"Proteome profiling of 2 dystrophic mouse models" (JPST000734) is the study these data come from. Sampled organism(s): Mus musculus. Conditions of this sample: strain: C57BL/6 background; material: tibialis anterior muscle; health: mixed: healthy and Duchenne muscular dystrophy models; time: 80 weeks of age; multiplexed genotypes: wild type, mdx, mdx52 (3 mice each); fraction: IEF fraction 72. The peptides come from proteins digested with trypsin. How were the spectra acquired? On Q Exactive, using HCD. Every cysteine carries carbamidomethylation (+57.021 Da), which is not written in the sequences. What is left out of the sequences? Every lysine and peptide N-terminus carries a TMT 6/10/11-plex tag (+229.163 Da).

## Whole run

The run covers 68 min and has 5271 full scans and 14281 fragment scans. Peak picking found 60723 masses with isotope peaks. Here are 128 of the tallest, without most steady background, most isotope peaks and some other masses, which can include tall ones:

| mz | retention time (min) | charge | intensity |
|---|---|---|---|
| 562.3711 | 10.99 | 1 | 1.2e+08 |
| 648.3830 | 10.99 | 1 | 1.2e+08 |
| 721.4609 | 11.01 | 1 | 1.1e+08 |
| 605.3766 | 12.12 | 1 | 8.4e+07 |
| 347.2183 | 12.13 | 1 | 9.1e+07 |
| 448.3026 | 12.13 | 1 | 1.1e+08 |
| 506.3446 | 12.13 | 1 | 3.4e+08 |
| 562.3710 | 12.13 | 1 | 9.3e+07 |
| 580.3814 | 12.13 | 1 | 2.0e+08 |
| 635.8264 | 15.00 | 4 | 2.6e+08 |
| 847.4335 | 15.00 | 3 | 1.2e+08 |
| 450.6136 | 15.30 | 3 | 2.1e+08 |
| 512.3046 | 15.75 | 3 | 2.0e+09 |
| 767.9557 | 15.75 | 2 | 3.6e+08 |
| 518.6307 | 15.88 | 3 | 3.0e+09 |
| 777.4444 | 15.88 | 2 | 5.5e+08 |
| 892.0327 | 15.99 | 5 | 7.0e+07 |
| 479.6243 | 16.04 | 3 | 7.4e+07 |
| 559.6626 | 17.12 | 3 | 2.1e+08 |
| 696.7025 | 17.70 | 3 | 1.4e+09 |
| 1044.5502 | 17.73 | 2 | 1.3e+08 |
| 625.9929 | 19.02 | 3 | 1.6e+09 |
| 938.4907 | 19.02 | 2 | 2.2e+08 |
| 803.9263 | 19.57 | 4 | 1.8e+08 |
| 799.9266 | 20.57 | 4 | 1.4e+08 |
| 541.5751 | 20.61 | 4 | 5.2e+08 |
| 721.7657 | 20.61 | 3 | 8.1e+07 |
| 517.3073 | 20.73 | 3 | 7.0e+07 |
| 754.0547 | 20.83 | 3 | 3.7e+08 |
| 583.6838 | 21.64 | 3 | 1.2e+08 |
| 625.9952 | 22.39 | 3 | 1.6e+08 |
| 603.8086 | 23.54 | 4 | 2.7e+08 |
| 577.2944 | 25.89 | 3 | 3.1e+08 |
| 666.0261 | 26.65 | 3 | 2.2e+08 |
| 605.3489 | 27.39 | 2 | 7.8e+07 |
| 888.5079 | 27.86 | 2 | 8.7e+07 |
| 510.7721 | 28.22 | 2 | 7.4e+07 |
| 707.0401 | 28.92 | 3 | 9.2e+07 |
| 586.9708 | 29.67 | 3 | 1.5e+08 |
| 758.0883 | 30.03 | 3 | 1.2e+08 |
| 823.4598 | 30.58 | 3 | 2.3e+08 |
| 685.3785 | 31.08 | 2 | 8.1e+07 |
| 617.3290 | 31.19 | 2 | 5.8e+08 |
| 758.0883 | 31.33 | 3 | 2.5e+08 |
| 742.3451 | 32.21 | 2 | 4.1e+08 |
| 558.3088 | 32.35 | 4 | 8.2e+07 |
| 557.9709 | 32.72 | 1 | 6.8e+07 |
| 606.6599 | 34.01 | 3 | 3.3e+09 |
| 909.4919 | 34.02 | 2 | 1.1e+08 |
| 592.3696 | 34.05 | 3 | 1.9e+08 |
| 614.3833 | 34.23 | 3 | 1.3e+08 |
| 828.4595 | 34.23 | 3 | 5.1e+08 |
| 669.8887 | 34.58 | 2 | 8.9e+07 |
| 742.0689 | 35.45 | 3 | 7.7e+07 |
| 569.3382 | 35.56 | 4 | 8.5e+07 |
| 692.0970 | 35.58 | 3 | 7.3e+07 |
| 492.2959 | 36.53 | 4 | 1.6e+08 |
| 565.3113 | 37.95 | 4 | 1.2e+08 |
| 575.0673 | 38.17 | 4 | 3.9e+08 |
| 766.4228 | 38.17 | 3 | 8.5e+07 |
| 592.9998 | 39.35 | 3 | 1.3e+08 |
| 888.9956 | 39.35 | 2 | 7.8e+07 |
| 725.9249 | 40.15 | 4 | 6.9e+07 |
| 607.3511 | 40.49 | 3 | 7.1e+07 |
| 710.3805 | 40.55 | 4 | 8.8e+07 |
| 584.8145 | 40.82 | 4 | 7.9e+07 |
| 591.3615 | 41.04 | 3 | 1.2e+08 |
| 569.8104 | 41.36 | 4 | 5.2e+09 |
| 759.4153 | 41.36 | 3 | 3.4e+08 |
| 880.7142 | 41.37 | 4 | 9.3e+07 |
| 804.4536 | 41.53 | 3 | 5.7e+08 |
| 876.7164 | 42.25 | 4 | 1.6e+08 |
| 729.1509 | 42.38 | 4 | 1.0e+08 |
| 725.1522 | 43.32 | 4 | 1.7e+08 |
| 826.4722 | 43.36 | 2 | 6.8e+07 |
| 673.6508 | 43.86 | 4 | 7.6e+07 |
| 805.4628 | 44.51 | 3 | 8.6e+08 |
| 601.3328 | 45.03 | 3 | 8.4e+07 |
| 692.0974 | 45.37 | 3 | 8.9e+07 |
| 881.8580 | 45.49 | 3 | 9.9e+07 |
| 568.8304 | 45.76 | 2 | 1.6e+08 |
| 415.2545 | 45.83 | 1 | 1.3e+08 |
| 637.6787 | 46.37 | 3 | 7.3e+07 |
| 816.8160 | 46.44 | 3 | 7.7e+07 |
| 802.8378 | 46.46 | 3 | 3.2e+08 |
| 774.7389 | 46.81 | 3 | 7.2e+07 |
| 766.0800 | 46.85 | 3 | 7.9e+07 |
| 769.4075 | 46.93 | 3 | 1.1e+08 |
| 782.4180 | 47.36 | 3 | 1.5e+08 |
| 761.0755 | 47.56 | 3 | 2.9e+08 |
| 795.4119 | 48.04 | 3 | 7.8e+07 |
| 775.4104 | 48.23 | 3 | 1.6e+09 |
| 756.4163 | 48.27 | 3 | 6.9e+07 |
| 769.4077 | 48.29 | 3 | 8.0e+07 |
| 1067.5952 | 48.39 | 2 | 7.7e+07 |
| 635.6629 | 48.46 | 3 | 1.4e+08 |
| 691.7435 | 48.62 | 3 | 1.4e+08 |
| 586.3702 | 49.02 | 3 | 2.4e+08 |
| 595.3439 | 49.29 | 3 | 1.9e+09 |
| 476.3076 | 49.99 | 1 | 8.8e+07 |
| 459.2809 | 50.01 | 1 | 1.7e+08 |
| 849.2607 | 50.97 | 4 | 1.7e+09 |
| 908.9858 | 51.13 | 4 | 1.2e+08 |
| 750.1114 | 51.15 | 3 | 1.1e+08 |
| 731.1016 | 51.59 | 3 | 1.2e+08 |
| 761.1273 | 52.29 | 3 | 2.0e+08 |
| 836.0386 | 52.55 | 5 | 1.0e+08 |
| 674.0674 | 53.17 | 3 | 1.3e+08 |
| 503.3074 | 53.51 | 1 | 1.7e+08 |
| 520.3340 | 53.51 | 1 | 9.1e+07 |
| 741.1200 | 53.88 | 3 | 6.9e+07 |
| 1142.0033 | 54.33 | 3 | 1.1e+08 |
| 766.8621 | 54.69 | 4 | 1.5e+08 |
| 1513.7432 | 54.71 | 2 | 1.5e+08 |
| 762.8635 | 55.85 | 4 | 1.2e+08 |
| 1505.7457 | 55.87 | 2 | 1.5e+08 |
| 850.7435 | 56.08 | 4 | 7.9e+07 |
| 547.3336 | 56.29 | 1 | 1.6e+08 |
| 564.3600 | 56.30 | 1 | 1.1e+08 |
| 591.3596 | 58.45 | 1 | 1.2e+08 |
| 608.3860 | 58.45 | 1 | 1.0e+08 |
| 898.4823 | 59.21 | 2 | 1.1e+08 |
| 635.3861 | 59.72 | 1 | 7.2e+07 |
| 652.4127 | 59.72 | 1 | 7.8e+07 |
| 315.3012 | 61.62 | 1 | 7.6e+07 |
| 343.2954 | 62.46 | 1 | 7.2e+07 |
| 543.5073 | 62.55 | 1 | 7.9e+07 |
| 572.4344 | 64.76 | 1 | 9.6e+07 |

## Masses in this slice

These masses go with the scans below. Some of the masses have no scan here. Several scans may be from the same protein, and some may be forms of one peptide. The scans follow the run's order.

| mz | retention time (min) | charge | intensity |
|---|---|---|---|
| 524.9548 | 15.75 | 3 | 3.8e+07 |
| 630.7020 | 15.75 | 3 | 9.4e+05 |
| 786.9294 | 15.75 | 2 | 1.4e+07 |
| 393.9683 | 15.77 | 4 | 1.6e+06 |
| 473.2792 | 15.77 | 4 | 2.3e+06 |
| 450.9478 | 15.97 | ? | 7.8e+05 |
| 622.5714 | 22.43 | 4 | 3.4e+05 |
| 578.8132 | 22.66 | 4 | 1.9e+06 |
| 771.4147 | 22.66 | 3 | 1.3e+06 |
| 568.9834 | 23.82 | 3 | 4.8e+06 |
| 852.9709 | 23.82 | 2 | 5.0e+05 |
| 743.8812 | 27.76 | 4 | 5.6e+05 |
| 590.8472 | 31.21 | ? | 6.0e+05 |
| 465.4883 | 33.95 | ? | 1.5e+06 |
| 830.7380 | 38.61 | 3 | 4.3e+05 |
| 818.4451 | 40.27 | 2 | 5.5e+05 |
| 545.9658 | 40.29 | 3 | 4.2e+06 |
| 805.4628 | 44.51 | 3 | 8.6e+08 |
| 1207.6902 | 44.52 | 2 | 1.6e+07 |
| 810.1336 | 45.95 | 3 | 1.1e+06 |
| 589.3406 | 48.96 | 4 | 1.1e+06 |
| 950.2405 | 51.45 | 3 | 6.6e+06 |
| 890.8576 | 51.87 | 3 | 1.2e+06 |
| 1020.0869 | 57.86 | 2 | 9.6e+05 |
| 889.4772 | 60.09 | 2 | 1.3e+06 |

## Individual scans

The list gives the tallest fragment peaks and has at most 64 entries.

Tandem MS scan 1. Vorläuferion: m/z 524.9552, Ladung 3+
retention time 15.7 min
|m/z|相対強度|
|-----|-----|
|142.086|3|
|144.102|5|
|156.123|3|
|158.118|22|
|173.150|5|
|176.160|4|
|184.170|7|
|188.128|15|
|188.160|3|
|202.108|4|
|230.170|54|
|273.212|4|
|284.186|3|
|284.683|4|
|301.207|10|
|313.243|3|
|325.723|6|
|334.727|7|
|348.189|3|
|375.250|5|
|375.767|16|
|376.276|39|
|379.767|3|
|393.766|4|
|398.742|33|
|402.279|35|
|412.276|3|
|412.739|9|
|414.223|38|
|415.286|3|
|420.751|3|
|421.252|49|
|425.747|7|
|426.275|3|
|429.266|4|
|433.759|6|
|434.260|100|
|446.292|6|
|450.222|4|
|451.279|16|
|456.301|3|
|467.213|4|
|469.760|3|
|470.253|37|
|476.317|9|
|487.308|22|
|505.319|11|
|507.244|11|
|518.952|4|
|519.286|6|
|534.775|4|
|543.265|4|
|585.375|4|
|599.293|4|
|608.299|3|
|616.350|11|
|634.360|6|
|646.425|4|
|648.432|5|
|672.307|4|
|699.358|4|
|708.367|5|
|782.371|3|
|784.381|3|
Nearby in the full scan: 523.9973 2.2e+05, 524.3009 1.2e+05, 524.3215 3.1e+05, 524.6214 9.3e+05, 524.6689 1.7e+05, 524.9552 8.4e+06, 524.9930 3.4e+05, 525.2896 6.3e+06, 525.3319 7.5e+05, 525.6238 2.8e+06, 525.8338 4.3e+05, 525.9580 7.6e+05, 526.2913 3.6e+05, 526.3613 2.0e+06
Sequence: AQKDEEK plus a calcium ion in place of two protons (+37.947 Da), site not determined
Match confidence: 0.90
Protein: Tropomyosin alpha-1 chain (Tpm1, P58771)
Marked peaks: 376.276 = y1, 505.319 = y2, 672.307 = y3, 301.207 = b1, 429.266 = b2, 393.766 = b3++, 451.279 = b4++, 534.775 = b5++, 599.293 = b6++, 487.308 = y2-H2O, 273.212 = a1, 518.952 = precursor-H2O+++, 230.170 = whole tag, 519.286 = precursor-H2O+++ iso1

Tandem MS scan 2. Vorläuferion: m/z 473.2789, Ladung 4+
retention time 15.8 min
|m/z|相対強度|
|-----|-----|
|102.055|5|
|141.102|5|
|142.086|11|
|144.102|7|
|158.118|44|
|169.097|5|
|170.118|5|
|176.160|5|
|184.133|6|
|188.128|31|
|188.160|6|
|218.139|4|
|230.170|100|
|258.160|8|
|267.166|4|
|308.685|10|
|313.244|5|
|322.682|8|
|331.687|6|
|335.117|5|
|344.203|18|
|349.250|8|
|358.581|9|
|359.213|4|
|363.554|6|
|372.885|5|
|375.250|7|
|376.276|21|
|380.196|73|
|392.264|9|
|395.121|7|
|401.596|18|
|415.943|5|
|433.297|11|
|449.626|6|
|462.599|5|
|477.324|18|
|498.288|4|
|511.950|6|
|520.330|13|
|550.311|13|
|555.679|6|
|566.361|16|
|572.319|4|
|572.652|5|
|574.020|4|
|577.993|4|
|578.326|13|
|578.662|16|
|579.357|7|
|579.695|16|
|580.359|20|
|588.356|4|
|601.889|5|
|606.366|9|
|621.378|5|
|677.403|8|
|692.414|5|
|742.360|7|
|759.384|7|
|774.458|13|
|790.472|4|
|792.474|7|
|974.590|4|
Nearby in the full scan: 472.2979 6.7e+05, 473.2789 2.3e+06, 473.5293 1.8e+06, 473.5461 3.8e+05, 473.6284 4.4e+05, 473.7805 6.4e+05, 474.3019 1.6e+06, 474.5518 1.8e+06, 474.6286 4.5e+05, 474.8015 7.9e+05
Sequence: EREDKPAETK
Match confidence: 0.99
Protein: LIM domain and actin-binding protein 1 (Lima1, Q9ERG0)
Marked peaks: 376.276 = y1, 477.324 = y2, 606.366 = y3, 677.403 = y4, 774.458 = y5, 566.361 = y6++, 359.213 = b1, 258.160 = b2++, 322.682 = b3++, 759.384 = b4, 380.196 = b4++, 372.885 = b5+++, 588.356 = y3-H2O, 498.288 = b2-NH3, 742.360 = b4-NH3, 550.311 = b5-NH3++, 102.055 = E immonium, 230.170 = whole tag

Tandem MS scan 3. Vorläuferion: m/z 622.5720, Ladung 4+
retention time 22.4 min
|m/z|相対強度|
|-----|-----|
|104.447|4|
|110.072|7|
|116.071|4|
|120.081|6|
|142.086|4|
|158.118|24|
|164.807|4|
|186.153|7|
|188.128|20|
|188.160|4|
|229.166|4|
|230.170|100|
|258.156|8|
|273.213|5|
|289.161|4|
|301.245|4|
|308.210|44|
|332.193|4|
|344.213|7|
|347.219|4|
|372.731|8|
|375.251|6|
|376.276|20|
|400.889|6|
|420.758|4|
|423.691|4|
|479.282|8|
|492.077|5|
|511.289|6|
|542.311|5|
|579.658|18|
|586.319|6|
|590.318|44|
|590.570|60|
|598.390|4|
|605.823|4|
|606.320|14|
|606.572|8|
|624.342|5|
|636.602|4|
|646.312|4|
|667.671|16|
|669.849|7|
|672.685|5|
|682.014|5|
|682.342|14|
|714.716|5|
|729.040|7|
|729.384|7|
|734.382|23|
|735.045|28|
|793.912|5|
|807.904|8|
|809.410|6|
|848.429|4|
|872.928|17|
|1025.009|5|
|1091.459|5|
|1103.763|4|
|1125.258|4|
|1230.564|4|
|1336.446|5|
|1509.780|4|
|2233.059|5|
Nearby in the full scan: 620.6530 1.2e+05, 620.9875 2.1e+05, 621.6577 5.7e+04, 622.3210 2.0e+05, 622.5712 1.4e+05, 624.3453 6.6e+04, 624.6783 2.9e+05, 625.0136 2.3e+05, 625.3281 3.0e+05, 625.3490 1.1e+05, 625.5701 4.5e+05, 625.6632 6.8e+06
Sequence: no reliable match

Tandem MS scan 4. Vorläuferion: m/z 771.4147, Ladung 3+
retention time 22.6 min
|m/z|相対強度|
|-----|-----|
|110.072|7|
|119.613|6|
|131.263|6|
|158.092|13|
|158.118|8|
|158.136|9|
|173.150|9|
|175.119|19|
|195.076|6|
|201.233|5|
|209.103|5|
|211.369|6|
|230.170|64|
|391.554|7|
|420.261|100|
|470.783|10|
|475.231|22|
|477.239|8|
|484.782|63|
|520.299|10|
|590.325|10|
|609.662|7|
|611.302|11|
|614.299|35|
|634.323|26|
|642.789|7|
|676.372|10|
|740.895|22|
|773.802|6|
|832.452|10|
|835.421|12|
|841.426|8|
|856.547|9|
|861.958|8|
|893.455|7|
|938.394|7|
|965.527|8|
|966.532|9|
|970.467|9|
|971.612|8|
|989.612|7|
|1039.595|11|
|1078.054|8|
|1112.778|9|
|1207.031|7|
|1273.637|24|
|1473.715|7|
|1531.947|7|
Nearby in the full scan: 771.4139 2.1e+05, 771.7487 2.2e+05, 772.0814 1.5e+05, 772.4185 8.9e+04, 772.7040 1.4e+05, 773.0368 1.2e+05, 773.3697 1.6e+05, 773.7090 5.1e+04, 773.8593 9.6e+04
Sequence: HKDEAPSQELELQSSR
Match confidence: 0.99
Protein: Supervillin (Svil, Q8K4L3)
Marked peaks: 175.119 = y1, 477.239 = y4, 590.325 = y5, 832.452 = y7, 1273.637 = y11, 1473.715 = y13, 420.261 = b3++, 484.782 = b4++, 1039.595 = b5, 520.299 = b5++, 676.372 = b8++, 740.895 = b9++, 861.958 = b11++, 158.092 = y1-NH3, 110.072 = H immonium, 230.170 = whole tag

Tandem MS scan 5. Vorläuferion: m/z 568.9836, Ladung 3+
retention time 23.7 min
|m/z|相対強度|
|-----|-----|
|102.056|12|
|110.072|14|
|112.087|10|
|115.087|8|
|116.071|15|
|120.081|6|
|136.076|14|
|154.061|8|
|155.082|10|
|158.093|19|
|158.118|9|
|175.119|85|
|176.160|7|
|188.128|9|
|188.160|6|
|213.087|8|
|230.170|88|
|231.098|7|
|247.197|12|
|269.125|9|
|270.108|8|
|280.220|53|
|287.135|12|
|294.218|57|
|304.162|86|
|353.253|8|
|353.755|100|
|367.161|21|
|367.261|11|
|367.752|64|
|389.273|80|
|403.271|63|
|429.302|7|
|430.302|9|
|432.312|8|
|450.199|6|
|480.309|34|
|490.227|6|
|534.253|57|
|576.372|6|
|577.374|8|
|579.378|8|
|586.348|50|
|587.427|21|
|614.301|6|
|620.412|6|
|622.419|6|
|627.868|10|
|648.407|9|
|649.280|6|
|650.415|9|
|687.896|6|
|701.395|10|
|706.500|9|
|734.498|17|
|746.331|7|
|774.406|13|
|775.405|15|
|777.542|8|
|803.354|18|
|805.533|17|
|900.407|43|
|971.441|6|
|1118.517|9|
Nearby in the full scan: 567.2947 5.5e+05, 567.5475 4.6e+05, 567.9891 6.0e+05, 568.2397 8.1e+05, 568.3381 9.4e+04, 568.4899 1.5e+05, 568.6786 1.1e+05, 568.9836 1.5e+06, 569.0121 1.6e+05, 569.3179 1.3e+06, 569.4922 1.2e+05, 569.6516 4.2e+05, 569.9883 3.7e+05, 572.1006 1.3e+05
Sequence: KFAPGPDTEER
Match confidence: 0.99
Protein: Thiamine-triphosphatase (Thtpa, Q8JZL3)
Marked peaks: 175.119 = y1, 304.162 = y2, 534.253 = y4, 649.280 = y5, 746.331 = y6, 803.354 = y7, 900.407 = y8, 971.441 = y9, 1118.517 = y10, 587.427 = b1, 294.218 = b1++, 734.498 = b2, 367.752 = b2++, 805.533 = b3, 403.271 = b3++, 480.309 = b5++, 586.348 = b7++, 701.395 = b9++, 158.093 = y1-NH3, 287.135 = y2-NH3, 627.868 = b8-H2O++, 706.500 = a2, 777.542 = a3, 155.082 = int. PG, 213.087 = int. PD, 231.098 = int. TE, 270.108 = int. GPD, 367.161 = int. PGPD, 102.056 = E immonium, 112.087 = R-NH3 immonium, 120.081 = F immonium, 230.170 = whole tag

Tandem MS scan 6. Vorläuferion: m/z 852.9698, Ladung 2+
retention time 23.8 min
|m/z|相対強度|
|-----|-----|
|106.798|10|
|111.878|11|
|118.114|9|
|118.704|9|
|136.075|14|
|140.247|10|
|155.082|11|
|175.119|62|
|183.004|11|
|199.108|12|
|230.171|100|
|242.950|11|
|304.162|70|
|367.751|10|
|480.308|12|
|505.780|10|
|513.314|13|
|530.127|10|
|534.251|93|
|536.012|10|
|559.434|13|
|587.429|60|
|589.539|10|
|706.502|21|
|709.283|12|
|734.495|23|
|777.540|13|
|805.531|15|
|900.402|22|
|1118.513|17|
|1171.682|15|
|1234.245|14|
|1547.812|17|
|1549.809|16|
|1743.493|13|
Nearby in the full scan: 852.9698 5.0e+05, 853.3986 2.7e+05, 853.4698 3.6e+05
Same neutral mass as scan 5, in a different charge state and at about the same time. Recurring here: scan 5's b2, b3, b5++, y1, y2, y4, y8 and y10.
Sequence: KFAPGPDTEER
Match confidence: 0.99
Protein: Thiamine-triphosphatase (Thtpa, Q8JZL3)
Marked peaks: 175.119 = y1, 304.162 = y2, 534.251 = y4, 900.402 = y8, 1118.513 = y10, 587.429 = b1, 734.495 = b2, 805.531 = b3, 480.308 = b5++, 1171.682 = b7, 559.434 = a1, 706.502 = a2, 777.540 = a3, 155.082 = int. PG, 230.171 = whole tag

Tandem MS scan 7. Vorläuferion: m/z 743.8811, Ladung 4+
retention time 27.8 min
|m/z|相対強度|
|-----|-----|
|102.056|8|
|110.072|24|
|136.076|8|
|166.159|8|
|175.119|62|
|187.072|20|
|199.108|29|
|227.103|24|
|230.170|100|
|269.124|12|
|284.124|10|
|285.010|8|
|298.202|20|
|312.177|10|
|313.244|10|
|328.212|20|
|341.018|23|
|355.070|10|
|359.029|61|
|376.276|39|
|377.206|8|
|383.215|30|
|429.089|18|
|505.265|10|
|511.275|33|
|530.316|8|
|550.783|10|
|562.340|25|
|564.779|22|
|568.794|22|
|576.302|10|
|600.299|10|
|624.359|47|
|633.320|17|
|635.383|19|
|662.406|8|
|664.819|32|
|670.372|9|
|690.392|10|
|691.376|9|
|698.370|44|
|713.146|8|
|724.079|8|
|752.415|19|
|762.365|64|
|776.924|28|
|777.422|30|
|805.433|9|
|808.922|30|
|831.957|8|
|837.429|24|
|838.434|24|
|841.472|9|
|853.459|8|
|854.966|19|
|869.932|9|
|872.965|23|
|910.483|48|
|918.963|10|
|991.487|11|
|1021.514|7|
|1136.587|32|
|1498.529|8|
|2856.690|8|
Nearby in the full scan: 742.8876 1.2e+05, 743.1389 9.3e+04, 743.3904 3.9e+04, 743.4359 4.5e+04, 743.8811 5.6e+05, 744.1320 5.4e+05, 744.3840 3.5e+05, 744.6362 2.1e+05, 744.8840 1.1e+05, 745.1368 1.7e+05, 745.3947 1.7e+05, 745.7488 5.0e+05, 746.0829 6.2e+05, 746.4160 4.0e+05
Sequence: M[Oxidation]QAGEIGEM[Oxidation]KDGVPEGTQLQAHR
Match confidence: 0.99
Protein: Y-box-binding protein 3 (Ybx3, Q9JKB3)
Marked peaks: 175.119 = y1, 312.177 = y2, 383.215 = y3, 511.275 = y4, 624.359 = y5, 752.415 = y6, 853.459 = y7, 910.483 = y8, 1136.587 = y10, 568.794 = y10++, 377.206 = b1, 505.265 = b2, 576.302 = b3, 633.320 = b4, 762.365 = b5, 918.963 = b13++, 1021.514 = y9-H2O, 698.370 = b5-CH4SO, 284.124 = int. PEG, 530.316 = int. KDG, 102.056 = E immonium, 110.072 = H immonium, 230.170 = whole tag

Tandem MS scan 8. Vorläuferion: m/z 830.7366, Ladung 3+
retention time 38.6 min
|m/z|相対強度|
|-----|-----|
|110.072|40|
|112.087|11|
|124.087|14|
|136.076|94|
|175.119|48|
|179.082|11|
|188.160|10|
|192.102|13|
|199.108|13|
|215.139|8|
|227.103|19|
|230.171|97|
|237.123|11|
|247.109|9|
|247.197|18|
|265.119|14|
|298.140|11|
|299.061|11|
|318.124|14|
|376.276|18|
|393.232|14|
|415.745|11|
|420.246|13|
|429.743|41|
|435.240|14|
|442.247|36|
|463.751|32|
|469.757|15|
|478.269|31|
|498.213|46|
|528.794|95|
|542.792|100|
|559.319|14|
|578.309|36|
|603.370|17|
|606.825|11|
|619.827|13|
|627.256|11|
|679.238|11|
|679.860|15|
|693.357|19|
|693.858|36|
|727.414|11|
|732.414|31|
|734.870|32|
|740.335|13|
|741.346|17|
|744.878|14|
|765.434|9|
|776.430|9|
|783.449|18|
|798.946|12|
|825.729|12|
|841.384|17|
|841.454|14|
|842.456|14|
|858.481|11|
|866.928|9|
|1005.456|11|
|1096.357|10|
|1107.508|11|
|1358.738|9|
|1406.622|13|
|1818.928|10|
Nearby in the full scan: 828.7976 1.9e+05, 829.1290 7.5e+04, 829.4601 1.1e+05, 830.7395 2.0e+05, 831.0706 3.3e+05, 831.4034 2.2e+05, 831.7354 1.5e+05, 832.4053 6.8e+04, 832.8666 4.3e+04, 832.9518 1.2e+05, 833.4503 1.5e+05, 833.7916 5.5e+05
Sequence: W[Trp->Kynurenin]RPANPEATETYTLEYCR
Match confidence: 0.90
Protein: Cardiomyopathy-associated protein 5 (Cmya5, Q70KF4)
Marked peaks: 175.119 = y1, 498.213 = y3, 627.256 = y4, 740.335 = y5, 841.384 = y6, 1406.622 = y11, 420.246 = b1, 858.481 = b5, 429.743 = b5++, 478.269 = b6++, 542.792 = b7++, 578.309 = b8++, 693.357 = b10++, 318.124 = y2-NH3, 559.319 = b2-NH3, 727.414 = b4-NH3, 841.454 = b5-NH3, 469.757 = b6-NH3++, 619.827 = b9-H2O++, 734.870 = b11-H2O++, 866.928 = b13-H2O++, 199.108 = int. PE-CO, 215.139 = int. TL, 227.103 = int. PE, 237.123 = int. TY-CO, 247.109 = int. TY-H2O, 265.119 = int. TY, 298.140 = int. PEA, 112.087 = R-NH3 immonium, 136.076 = Y immonium, 230.171 = whole tag, 842.456 = b5-NH3 iso1

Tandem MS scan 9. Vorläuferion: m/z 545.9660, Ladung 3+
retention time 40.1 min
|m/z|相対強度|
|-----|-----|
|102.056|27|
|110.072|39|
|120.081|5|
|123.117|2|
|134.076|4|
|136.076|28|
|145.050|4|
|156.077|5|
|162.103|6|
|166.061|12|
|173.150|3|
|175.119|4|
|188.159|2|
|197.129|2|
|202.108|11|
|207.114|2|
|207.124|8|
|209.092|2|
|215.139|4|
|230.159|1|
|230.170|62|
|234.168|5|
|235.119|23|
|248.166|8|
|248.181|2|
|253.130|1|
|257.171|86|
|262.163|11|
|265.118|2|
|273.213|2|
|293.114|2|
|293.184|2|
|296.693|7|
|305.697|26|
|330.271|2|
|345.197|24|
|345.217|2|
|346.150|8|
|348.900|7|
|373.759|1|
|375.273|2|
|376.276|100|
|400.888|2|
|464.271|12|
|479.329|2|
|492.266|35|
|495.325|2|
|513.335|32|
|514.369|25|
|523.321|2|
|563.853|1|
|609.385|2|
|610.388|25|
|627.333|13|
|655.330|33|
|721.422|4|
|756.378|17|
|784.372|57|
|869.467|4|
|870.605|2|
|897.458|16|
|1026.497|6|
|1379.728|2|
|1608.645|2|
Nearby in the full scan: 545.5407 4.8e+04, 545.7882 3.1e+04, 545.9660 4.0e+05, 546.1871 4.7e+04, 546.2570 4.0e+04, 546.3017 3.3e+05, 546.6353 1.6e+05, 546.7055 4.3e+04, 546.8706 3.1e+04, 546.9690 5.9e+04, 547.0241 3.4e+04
Sequence: DFYELEPHK
Match confidence: 0.99
Protein: Glycogen phosphorylase, muscle form (Pygm, Q9WUB3)
Marked peaks: 376.276 = y1, 513.335 = y2, 257.171 = y2++, 610.388 = y3, 305.697 = y3++, 345.197 = b1, 492.266 = b2, 655.330 = b3, 784.372 = b4, 897.458 = b5, 1026.497 = b6, 495.325 = y2-H2O, 721.422 = y4-H2O, 464.271 = a2, 627.333 = a3, 756.378 = a4, 869.467 = a5, 207.124 = int. PH-CO, 235.119 = int. PH, 265.118 = int. YE-CO, 293.114 = int. YE, 102.056 = E immonium, 110.072 = H immonium, 120.081 = F immonium, 136.076 = Y immonium, 230.170 = whole tag

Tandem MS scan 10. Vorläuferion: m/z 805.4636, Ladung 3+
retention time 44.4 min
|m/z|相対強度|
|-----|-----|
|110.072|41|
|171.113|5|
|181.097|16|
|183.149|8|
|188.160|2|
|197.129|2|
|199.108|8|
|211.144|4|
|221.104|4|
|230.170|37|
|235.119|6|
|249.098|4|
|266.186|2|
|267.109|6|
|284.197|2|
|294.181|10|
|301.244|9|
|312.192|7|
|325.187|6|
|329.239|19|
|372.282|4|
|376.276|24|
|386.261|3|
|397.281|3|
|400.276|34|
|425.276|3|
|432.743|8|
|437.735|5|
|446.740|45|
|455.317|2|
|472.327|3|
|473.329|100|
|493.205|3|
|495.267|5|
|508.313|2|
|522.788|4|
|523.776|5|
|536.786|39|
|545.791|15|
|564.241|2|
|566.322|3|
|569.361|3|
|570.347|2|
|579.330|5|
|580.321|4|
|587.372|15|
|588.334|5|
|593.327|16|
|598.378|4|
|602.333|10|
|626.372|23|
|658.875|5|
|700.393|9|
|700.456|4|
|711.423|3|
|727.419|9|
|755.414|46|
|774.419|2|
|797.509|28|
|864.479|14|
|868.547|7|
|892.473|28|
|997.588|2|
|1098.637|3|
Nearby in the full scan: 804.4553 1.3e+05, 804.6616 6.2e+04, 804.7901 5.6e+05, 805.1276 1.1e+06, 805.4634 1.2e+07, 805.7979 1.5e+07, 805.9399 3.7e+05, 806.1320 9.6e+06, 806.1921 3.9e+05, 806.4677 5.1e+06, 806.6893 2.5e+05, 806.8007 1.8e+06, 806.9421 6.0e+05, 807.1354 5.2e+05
Sequence: VAPEEHPTLLTEAPLNPK
Match confidence: 0.99
Protein: Actin, alpha skeletal muscle (Acta1, P68134) (or a close relative)
Marked peaks: 376.276 = y1, 473.329 = y2, 587.372 = y3, 700.456 = y4, 797.509 = y5, 868.547 = y6, 997.588 = y7, 1098.637 = y8, 329.239 = b1, 400.276 = b2, 626.372 = b4, 755.414 = b5, 892.473 = b6, 446.740 = b6++, 495.267 = b7++, 545.791 = b8++, 602.333 = b9++, 658.875 = b10++, 455.317 = y2-H2O, 569.361 = y3-H2O, 570.347 = y3-NH3, 437.735 = b6-H2O++, 536.786 = b8-H2O++, 593.327 = b9-H2O++, 700.393 = b11-H2O++, 301.244 = a1, 372.282 = a2, 598.378 = a4, 727.419 = a5, 864.479 = a6, 171.113 = int. PT-CO, 181.097 = int. PT-H2O, 183.149 = int. PL-CO, 199.108 = int. PT, 211.144 = int. PL, 235.119 = int. HP, 249.098 = int. EH-H2O, 267.109 = int. EH, 294.181 = int. PTL-H2O, 312.192 = int. PTL, 325.187 = int. PLN, 425.276 = int. PTLL, 493.205 = int. PEEH, 110.072 = H immonium, 230.170 = whole tag

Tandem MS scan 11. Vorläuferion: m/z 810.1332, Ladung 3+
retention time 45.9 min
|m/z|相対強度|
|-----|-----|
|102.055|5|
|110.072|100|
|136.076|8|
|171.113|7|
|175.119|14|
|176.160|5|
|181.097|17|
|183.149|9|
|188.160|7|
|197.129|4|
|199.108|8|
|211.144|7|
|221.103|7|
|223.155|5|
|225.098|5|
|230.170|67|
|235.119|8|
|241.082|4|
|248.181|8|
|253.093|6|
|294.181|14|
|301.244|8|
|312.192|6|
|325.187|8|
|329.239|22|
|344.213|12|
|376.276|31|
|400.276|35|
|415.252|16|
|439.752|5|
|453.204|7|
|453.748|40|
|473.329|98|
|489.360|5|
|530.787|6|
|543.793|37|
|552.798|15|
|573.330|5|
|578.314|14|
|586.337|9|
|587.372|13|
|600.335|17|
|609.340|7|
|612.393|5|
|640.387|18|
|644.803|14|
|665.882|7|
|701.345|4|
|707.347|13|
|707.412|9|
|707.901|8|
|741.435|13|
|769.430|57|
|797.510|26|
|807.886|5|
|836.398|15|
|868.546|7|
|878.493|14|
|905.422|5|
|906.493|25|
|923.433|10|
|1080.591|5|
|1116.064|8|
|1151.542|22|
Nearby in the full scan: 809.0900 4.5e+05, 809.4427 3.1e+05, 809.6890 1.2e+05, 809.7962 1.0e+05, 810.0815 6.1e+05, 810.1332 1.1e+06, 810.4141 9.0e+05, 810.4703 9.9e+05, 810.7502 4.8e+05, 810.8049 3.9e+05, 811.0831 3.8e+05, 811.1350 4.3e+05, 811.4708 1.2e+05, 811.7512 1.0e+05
Compared with scan 10, this peptide measures about 14.01 Da heavier. Shared peaks include scan 10's b1, b2, y1, y2, y3, y5 and y6. Moved by the same mass, divided by the ion's charge: scan 10's b4 to 640.387, b5 to 769.430, b6 to 906.493, b6++ to 453.748, b8++ to 552.798.
Sequence: VAPE[Methyl]EHPTLLTEAPLNPK
Match confidence: 0.85
Other contenders: another sequence or form (prob. 0.15)
Protein: Actin, alpha skeletal muscle (Acta1, P68134) (or a close relative)
Marked peaks: 376.276 = y1, 473.329 = y2, 587.372 = y3, 797.510 = y5, 868.546 = y6, 329.239 = b1, 400.276 = b2, 640.387 = b4, 769.430 = b5, 906.493 = b6, 453.748 = b6++, 552.798 = b8++, 609.340 = b9++, 665.882 = b10++, 543.793 = b8-H2O++, 600.335 = b9-H2O++, 301.244 = a1, 612.393 = a4, 741.435 = a5, 878.493 = a6, 171.113 = int. PT-CO, 181.097 = int. PT-H2O, 183.149 = int. PL-CO, 199.108 = int. PT, 211.144 = int. PL, 235.119 = int. HP, 294.181 = int. PTL-H2O, 312.192 = int. PTL, 325.187 = int. PLN, 102.055 = E immonium, 110.072 = H immonium, 230.170 = whole tag

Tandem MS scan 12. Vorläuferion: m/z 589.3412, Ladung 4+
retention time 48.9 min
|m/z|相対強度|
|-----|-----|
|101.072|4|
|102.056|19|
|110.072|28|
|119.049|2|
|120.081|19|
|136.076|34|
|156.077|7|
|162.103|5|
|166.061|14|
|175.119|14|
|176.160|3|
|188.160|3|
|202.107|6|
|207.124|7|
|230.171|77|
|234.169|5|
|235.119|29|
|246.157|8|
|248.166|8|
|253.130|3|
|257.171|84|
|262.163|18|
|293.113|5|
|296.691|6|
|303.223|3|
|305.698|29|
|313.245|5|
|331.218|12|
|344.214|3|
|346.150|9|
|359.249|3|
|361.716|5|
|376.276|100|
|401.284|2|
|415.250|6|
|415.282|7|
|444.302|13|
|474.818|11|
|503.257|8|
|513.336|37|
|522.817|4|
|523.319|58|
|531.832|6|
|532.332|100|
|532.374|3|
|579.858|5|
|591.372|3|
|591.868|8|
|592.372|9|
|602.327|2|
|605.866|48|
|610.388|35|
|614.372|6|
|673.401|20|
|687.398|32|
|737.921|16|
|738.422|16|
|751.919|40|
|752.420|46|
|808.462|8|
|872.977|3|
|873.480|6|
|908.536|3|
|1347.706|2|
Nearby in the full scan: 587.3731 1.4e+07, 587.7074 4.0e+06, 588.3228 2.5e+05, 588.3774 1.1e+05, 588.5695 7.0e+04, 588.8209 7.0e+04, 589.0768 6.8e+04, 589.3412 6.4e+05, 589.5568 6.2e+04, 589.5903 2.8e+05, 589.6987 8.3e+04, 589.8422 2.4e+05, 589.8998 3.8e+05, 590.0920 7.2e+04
Relative to scan 9, this peptide measures about 718.46 Da heavier. The peaks in common include that scan's y1, y2, y2++, y3 and y3++.
Sequence: TIFKDFYELEPHK
Match confidence: 0.99
Protein: Glycogen phosphorylase, muscle form (Pygm, Q9WUB3)
Marked peaks: 376.276 = y1, 513.336 = y2, 257.171 = y2++, 610.388 = y3, 305.698 = y3++, 331.218 = b1, 444.302 = b2, 591.372 = b3, 474.818 = b4++, 532.332 = b5++, 605.866 = b6++, 687.398 = b7++, 751.919 = b8++, 808.462 = b9++, 872.977 = b10++, 359.249 = y1-NH3, 873.480 = y10-H2O++, 303.223 = a1, 207.124 = int. PH-CO, 235.119 = int. PH, 293.113 = int. YE, 102.056 = E immonium, 110.072 = H immonium, 120.081 = F immonium, 136.076 = Y immonium, 230.171 = whole tag, 752.420 = b8++ iso1

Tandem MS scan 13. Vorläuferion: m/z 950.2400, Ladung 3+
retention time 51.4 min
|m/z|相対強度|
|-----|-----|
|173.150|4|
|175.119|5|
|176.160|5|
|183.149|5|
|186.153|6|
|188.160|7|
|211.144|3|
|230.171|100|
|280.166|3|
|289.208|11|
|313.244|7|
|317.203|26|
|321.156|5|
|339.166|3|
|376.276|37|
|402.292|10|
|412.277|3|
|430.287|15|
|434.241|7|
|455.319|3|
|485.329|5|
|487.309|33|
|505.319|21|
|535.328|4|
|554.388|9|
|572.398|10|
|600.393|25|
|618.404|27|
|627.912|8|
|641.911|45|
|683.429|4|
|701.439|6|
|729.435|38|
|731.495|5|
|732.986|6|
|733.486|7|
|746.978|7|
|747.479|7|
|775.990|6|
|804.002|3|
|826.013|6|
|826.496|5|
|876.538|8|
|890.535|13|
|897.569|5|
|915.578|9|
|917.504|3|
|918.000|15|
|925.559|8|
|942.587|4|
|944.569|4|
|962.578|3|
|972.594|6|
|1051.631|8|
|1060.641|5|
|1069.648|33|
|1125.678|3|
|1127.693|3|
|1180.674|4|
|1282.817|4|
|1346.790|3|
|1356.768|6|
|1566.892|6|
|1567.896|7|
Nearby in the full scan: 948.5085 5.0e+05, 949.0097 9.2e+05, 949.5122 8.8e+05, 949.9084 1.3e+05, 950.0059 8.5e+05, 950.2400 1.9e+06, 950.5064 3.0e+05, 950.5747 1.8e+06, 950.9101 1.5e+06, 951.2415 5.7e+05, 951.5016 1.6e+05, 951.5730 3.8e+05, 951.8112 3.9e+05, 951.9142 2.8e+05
Sequence: SLGIEPVKPIGTEPGPSILEK
Match confidence: 0.99
Protein: Cardiomyopathy-associated protein 5 (Cmya5, Q70KF4)
Marked peaks: 376.276 = y1, 505.319 = y2, 618.404 = y3, 915.578 = y6, 972.594 = y7, 1069.648 = y8, 535.328 = y8++, 1356.768 = y11, 1566.892 = y13, 962.578 = y14++, 1060.641 = y16++, 317.203 = b1, 430.287 = b2, 487.309 = b3, 600.393 = b4, 729.435 = b5, 826.496 = b6, 925.559 = b7, 1282.817 = b8, 641.911 = b8++, 746.978 = b10++, 826.013 = b12++, 890.535 = b13++, 897.569 = y6-H2O, 1051.631 = y8-H2O, 1180.674 = y9-H2O, 412.277 = b2-H2O, 289.208 = a1, 402.292 = a2, 572.398 = a4, 701.439 = a5, 944.569 = precursor-NH3+++, 183.149 = int. PI-CO, 211.144 = int. PI, 339.166 = int. PGPS, 455.319 = int. KP, 554.388 = int. PVK, 683.429 = int. EPVK, 230.171 = whole tag, 747.479 = b10++ iso1, 1567.896 = y13 iso1

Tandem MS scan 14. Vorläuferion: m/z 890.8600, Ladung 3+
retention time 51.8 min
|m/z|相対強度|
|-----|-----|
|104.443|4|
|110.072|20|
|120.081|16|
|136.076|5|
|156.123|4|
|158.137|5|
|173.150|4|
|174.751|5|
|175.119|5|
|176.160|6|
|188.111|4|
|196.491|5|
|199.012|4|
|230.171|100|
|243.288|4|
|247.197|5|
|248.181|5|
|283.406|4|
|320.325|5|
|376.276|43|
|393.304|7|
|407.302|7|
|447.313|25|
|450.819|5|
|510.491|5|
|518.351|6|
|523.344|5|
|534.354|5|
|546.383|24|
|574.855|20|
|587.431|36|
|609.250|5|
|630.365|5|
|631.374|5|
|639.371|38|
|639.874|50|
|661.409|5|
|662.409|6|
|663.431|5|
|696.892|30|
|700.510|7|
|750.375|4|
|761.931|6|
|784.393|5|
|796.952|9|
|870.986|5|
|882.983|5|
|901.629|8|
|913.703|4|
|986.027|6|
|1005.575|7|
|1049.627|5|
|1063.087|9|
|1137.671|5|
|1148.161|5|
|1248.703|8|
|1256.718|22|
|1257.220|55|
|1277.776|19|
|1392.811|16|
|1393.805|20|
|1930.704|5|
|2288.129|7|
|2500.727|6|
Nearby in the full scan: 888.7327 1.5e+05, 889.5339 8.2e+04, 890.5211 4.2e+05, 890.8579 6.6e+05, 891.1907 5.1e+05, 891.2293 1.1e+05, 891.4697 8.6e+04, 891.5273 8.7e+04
Sequence: KLLSYVDDEAFIRDVAK selected as M+1
Match confidence: 0.99
Protein: Glycogen phosphorylase, muscle form (Pygm, Q9WUB3)
Marked peaks: 376.276 = y1, 447.313 = y2, 546.383 = y3, 661.409 = y4, 574.855 = y8++, 639.371 = y9++, 696.892 = y10++, 587.431 = b1, 700.510 = b2, 407.302 = b3++, 450.819 = b4++, 1277.776 = b7, 1392.811 = b8, 796.952 = b10++, 630.365 = y9-H2O++, 523.344 = b5-H2O++, 120.081 = F immonium, 136.076 = Y immonium, 230.171 = whole tag, 639.874 = y9++ iso1, 662.409 = y4 iso1, 1393.805 = b8 iso1

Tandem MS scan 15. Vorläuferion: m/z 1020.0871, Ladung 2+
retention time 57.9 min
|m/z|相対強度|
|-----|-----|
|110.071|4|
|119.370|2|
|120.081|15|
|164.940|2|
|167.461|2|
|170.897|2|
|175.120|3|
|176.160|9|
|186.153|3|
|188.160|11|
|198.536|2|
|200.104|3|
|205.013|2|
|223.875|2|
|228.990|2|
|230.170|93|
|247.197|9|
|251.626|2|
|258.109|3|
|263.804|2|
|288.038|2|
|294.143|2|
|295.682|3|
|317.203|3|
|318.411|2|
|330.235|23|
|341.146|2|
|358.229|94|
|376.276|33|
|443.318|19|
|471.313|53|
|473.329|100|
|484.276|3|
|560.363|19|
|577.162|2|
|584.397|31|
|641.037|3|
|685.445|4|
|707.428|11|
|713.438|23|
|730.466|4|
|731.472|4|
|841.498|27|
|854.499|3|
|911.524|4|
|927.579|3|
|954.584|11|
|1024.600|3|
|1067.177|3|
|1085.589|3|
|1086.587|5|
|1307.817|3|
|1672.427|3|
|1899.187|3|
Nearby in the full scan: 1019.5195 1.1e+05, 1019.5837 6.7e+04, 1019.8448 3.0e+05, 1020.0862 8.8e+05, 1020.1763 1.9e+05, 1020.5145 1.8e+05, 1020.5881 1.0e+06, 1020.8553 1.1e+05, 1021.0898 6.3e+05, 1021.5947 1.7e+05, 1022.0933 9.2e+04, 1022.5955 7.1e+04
Sequence: QIIEQLSSGFFSPK
Match confidence: 0.99
Protein: Glycogen phosphorylase, muscle form (Pygm, Q9WUB3)
Marked peaks: 376.276 = y1, 473.329 = y2, 560.363 = y3, 707.428 = y4, 854.499 = y5, 911.524 = y6, 1085.589 = y8, 358.229 = b1, 471.313 = b2, 584.397 = b3, 713.438 = b4, 841.498 = b5, 954.584 = b6, 330.235 = a1, 443.318 = a2, 685.445 = a4, 258.109 = int. EQ, 484.276 = int. IIEQ, 120.081 = F immonium, 230.170 = whole tag

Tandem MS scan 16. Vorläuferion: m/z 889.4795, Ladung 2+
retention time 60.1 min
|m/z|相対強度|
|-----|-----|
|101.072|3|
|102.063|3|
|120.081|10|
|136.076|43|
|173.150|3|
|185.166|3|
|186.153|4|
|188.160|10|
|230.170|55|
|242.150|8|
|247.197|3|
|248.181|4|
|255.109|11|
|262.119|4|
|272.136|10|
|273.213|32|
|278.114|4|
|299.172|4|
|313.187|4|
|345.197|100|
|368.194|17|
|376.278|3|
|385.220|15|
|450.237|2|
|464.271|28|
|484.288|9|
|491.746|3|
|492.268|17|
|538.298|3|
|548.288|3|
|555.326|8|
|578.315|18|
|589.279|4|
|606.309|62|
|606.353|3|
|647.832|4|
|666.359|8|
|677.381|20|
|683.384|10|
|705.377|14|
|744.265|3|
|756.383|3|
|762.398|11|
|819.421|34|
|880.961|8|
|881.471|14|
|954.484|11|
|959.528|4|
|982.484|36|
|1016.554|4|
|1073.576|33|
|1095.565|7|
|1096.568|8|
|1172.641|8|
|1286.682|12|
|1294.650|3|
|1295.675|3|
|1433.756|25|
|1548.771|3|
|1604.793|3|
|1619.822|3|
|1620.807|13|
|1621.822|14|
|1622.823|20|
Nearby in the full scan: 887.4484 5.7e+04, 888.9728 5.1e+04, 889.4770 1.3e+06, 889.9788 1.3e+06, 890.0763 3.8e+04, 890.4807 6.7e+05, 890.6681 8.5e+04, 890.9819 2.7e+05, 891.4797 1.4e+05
Sequence: DFNVGGYIQAVLD[Dehydrated]R
Match confidence: 0.80
Other contenders: another sequence or form (prob. 0.20)
Protein: Glycogen phosphorylase, muscle form (Pygm, Q9WUB3), if the peptide is right
Marked peaks: 272.136 = y2, 385.220 = y3, 484.288 = y4, 555.326 = y5, 683.384 = y6, 959.528 = y8, 1016.554 = y9, 1073.576 = y10, 1172.641 = y11, 1286.682 = y12, 1433.756 = y13, 345.197 = b1, 492.268 = b2, 606.309 = b3, 705.377 = b4, 762.398 = b5, 819.421 = b6, 982.484 = b7, 1095.565 = b8, 255.109 = y2-NH3, 368.194 = y3-NH3, 538.298 = y5-NH3, 666.359 = y6-NH3, 589.279 = b3-NH3, 464.271 = a2, 578.315 = a3, 677.381 = a4, 954.484 = a7, 880.961 = precursor-NH3++, 242.150 = int. IQ, 262.119 = int. FN, 278.114 = int. GGY, 299.172 = int. QAV, 313.187 = int. IQA, 101.072 = Q immonium, 120.081 = F immonium, 136.076 = Y immonium, 230.170 = whole tag, 881.471 = precursor-NH3++ iso1, 1096.568 = b8 iso1

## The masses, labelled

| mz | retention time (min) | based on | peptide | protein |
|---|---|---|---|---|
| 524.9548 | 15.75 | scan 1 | AQKDEEK with a calcium ion in place of two protons (+37.947 Da) (unlocalised) | Tpm1 |
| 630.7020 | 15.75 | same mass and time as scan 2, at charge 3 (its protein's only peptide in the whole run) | EREDKPAETK | Lima1 (rests on one peptide) |
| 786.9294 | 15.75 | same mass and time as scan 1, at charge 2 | AQKDEEK plus a calcium ion in place of two protons (+37.947 Da), site not determined | Tpm1 |
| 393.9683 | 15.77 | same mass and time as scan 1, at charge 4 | AQKDEEK + a calcium ion in place of two protons (+37.947 Da) (site open) | Tpm1 |
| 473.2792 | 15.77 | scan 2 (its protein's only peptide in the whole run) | EREDKPAETK | Lima1 (rests on one peptide) |
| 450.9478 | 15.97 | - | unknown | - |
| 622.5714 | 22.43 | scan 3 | unknown | - |
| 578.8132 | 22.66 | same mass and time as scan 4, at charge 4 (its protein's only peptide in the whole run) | HKDEAPSQELELQSSR | Svil (rests on one peptide) |
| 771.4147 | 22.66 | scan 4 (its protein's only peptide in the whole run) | HKDEAPSQELELQSSR | Svil (rests on one peptide) |
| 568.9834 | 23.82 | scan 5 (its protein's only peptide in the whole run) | KFAPGPDTEER | Thtpa (rests on one peptide) |
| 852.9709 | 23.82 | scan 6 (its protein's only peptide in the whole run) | KFAPGPDTEER | Thtpa (rests on one peptide) |
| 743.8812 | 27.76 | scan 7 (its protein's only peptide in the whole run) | M[Oxidation]QAGEIGEM[Oxidation]KDGVPEGTQLQAHR | Ybx3 (rests on one peptide) |
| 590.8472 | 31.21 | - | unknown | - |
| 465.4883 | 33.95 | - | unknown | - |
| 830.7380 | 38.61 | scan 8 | W[Trp->Kynurenin]RPANPEATETYTLEYCR | Cmya5 |
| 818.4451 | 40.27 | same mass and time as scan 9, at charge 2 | DFYELEPHK | Pygm |
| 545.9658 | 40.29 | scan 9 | DFYELEPHK | Pygm |
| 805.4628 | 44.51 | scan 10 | VAPEEHPTLLTEAPLNPK | Acta1 (or a close relative) |
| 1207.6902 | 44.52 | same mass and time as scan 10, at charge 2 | VAPEEHPTLLTEAPLNPK | Acta1 (or a close relative) |
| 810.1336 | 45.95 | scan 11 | VAPE[Methyl]EHPTLLTEAPLNPK | Acta1 (or a close relative) |
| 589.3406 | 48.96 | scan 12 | TIFKDFYELEPHK | Pygm |
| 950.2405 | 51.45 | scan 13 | SLGIEPVKPIGTEPGPSILEK | Cmya5 |
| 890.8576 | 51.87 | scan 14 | KLLSYVDDEAFIRDVAK selected as M+1 | Pygm |
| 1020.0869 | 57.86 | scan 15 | QIIEQLSSGFFSPK | Pygm |
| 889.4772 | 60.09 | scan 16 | DFNVGGYIQAVLD[Dehydrated]R (uncertain) | Pygm, if the peptide is right |

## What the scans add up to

- Scans 8 and 13: 2 peptides of Cardiomyopathy-associated protein 5 (Cmya5, Q70KF4). These scans cover residues 1705-1725 and 3495-3512 of its 3739 residues.
- Scans 9, 12, 14 and 15: 4 peptides of Glycogen phosphorylase, muscle form (Pygm, Q9WUB3). These scans cover residues 467-479, 521-537 and 741-754 of its 842 residues. Scan 16 may belong here too.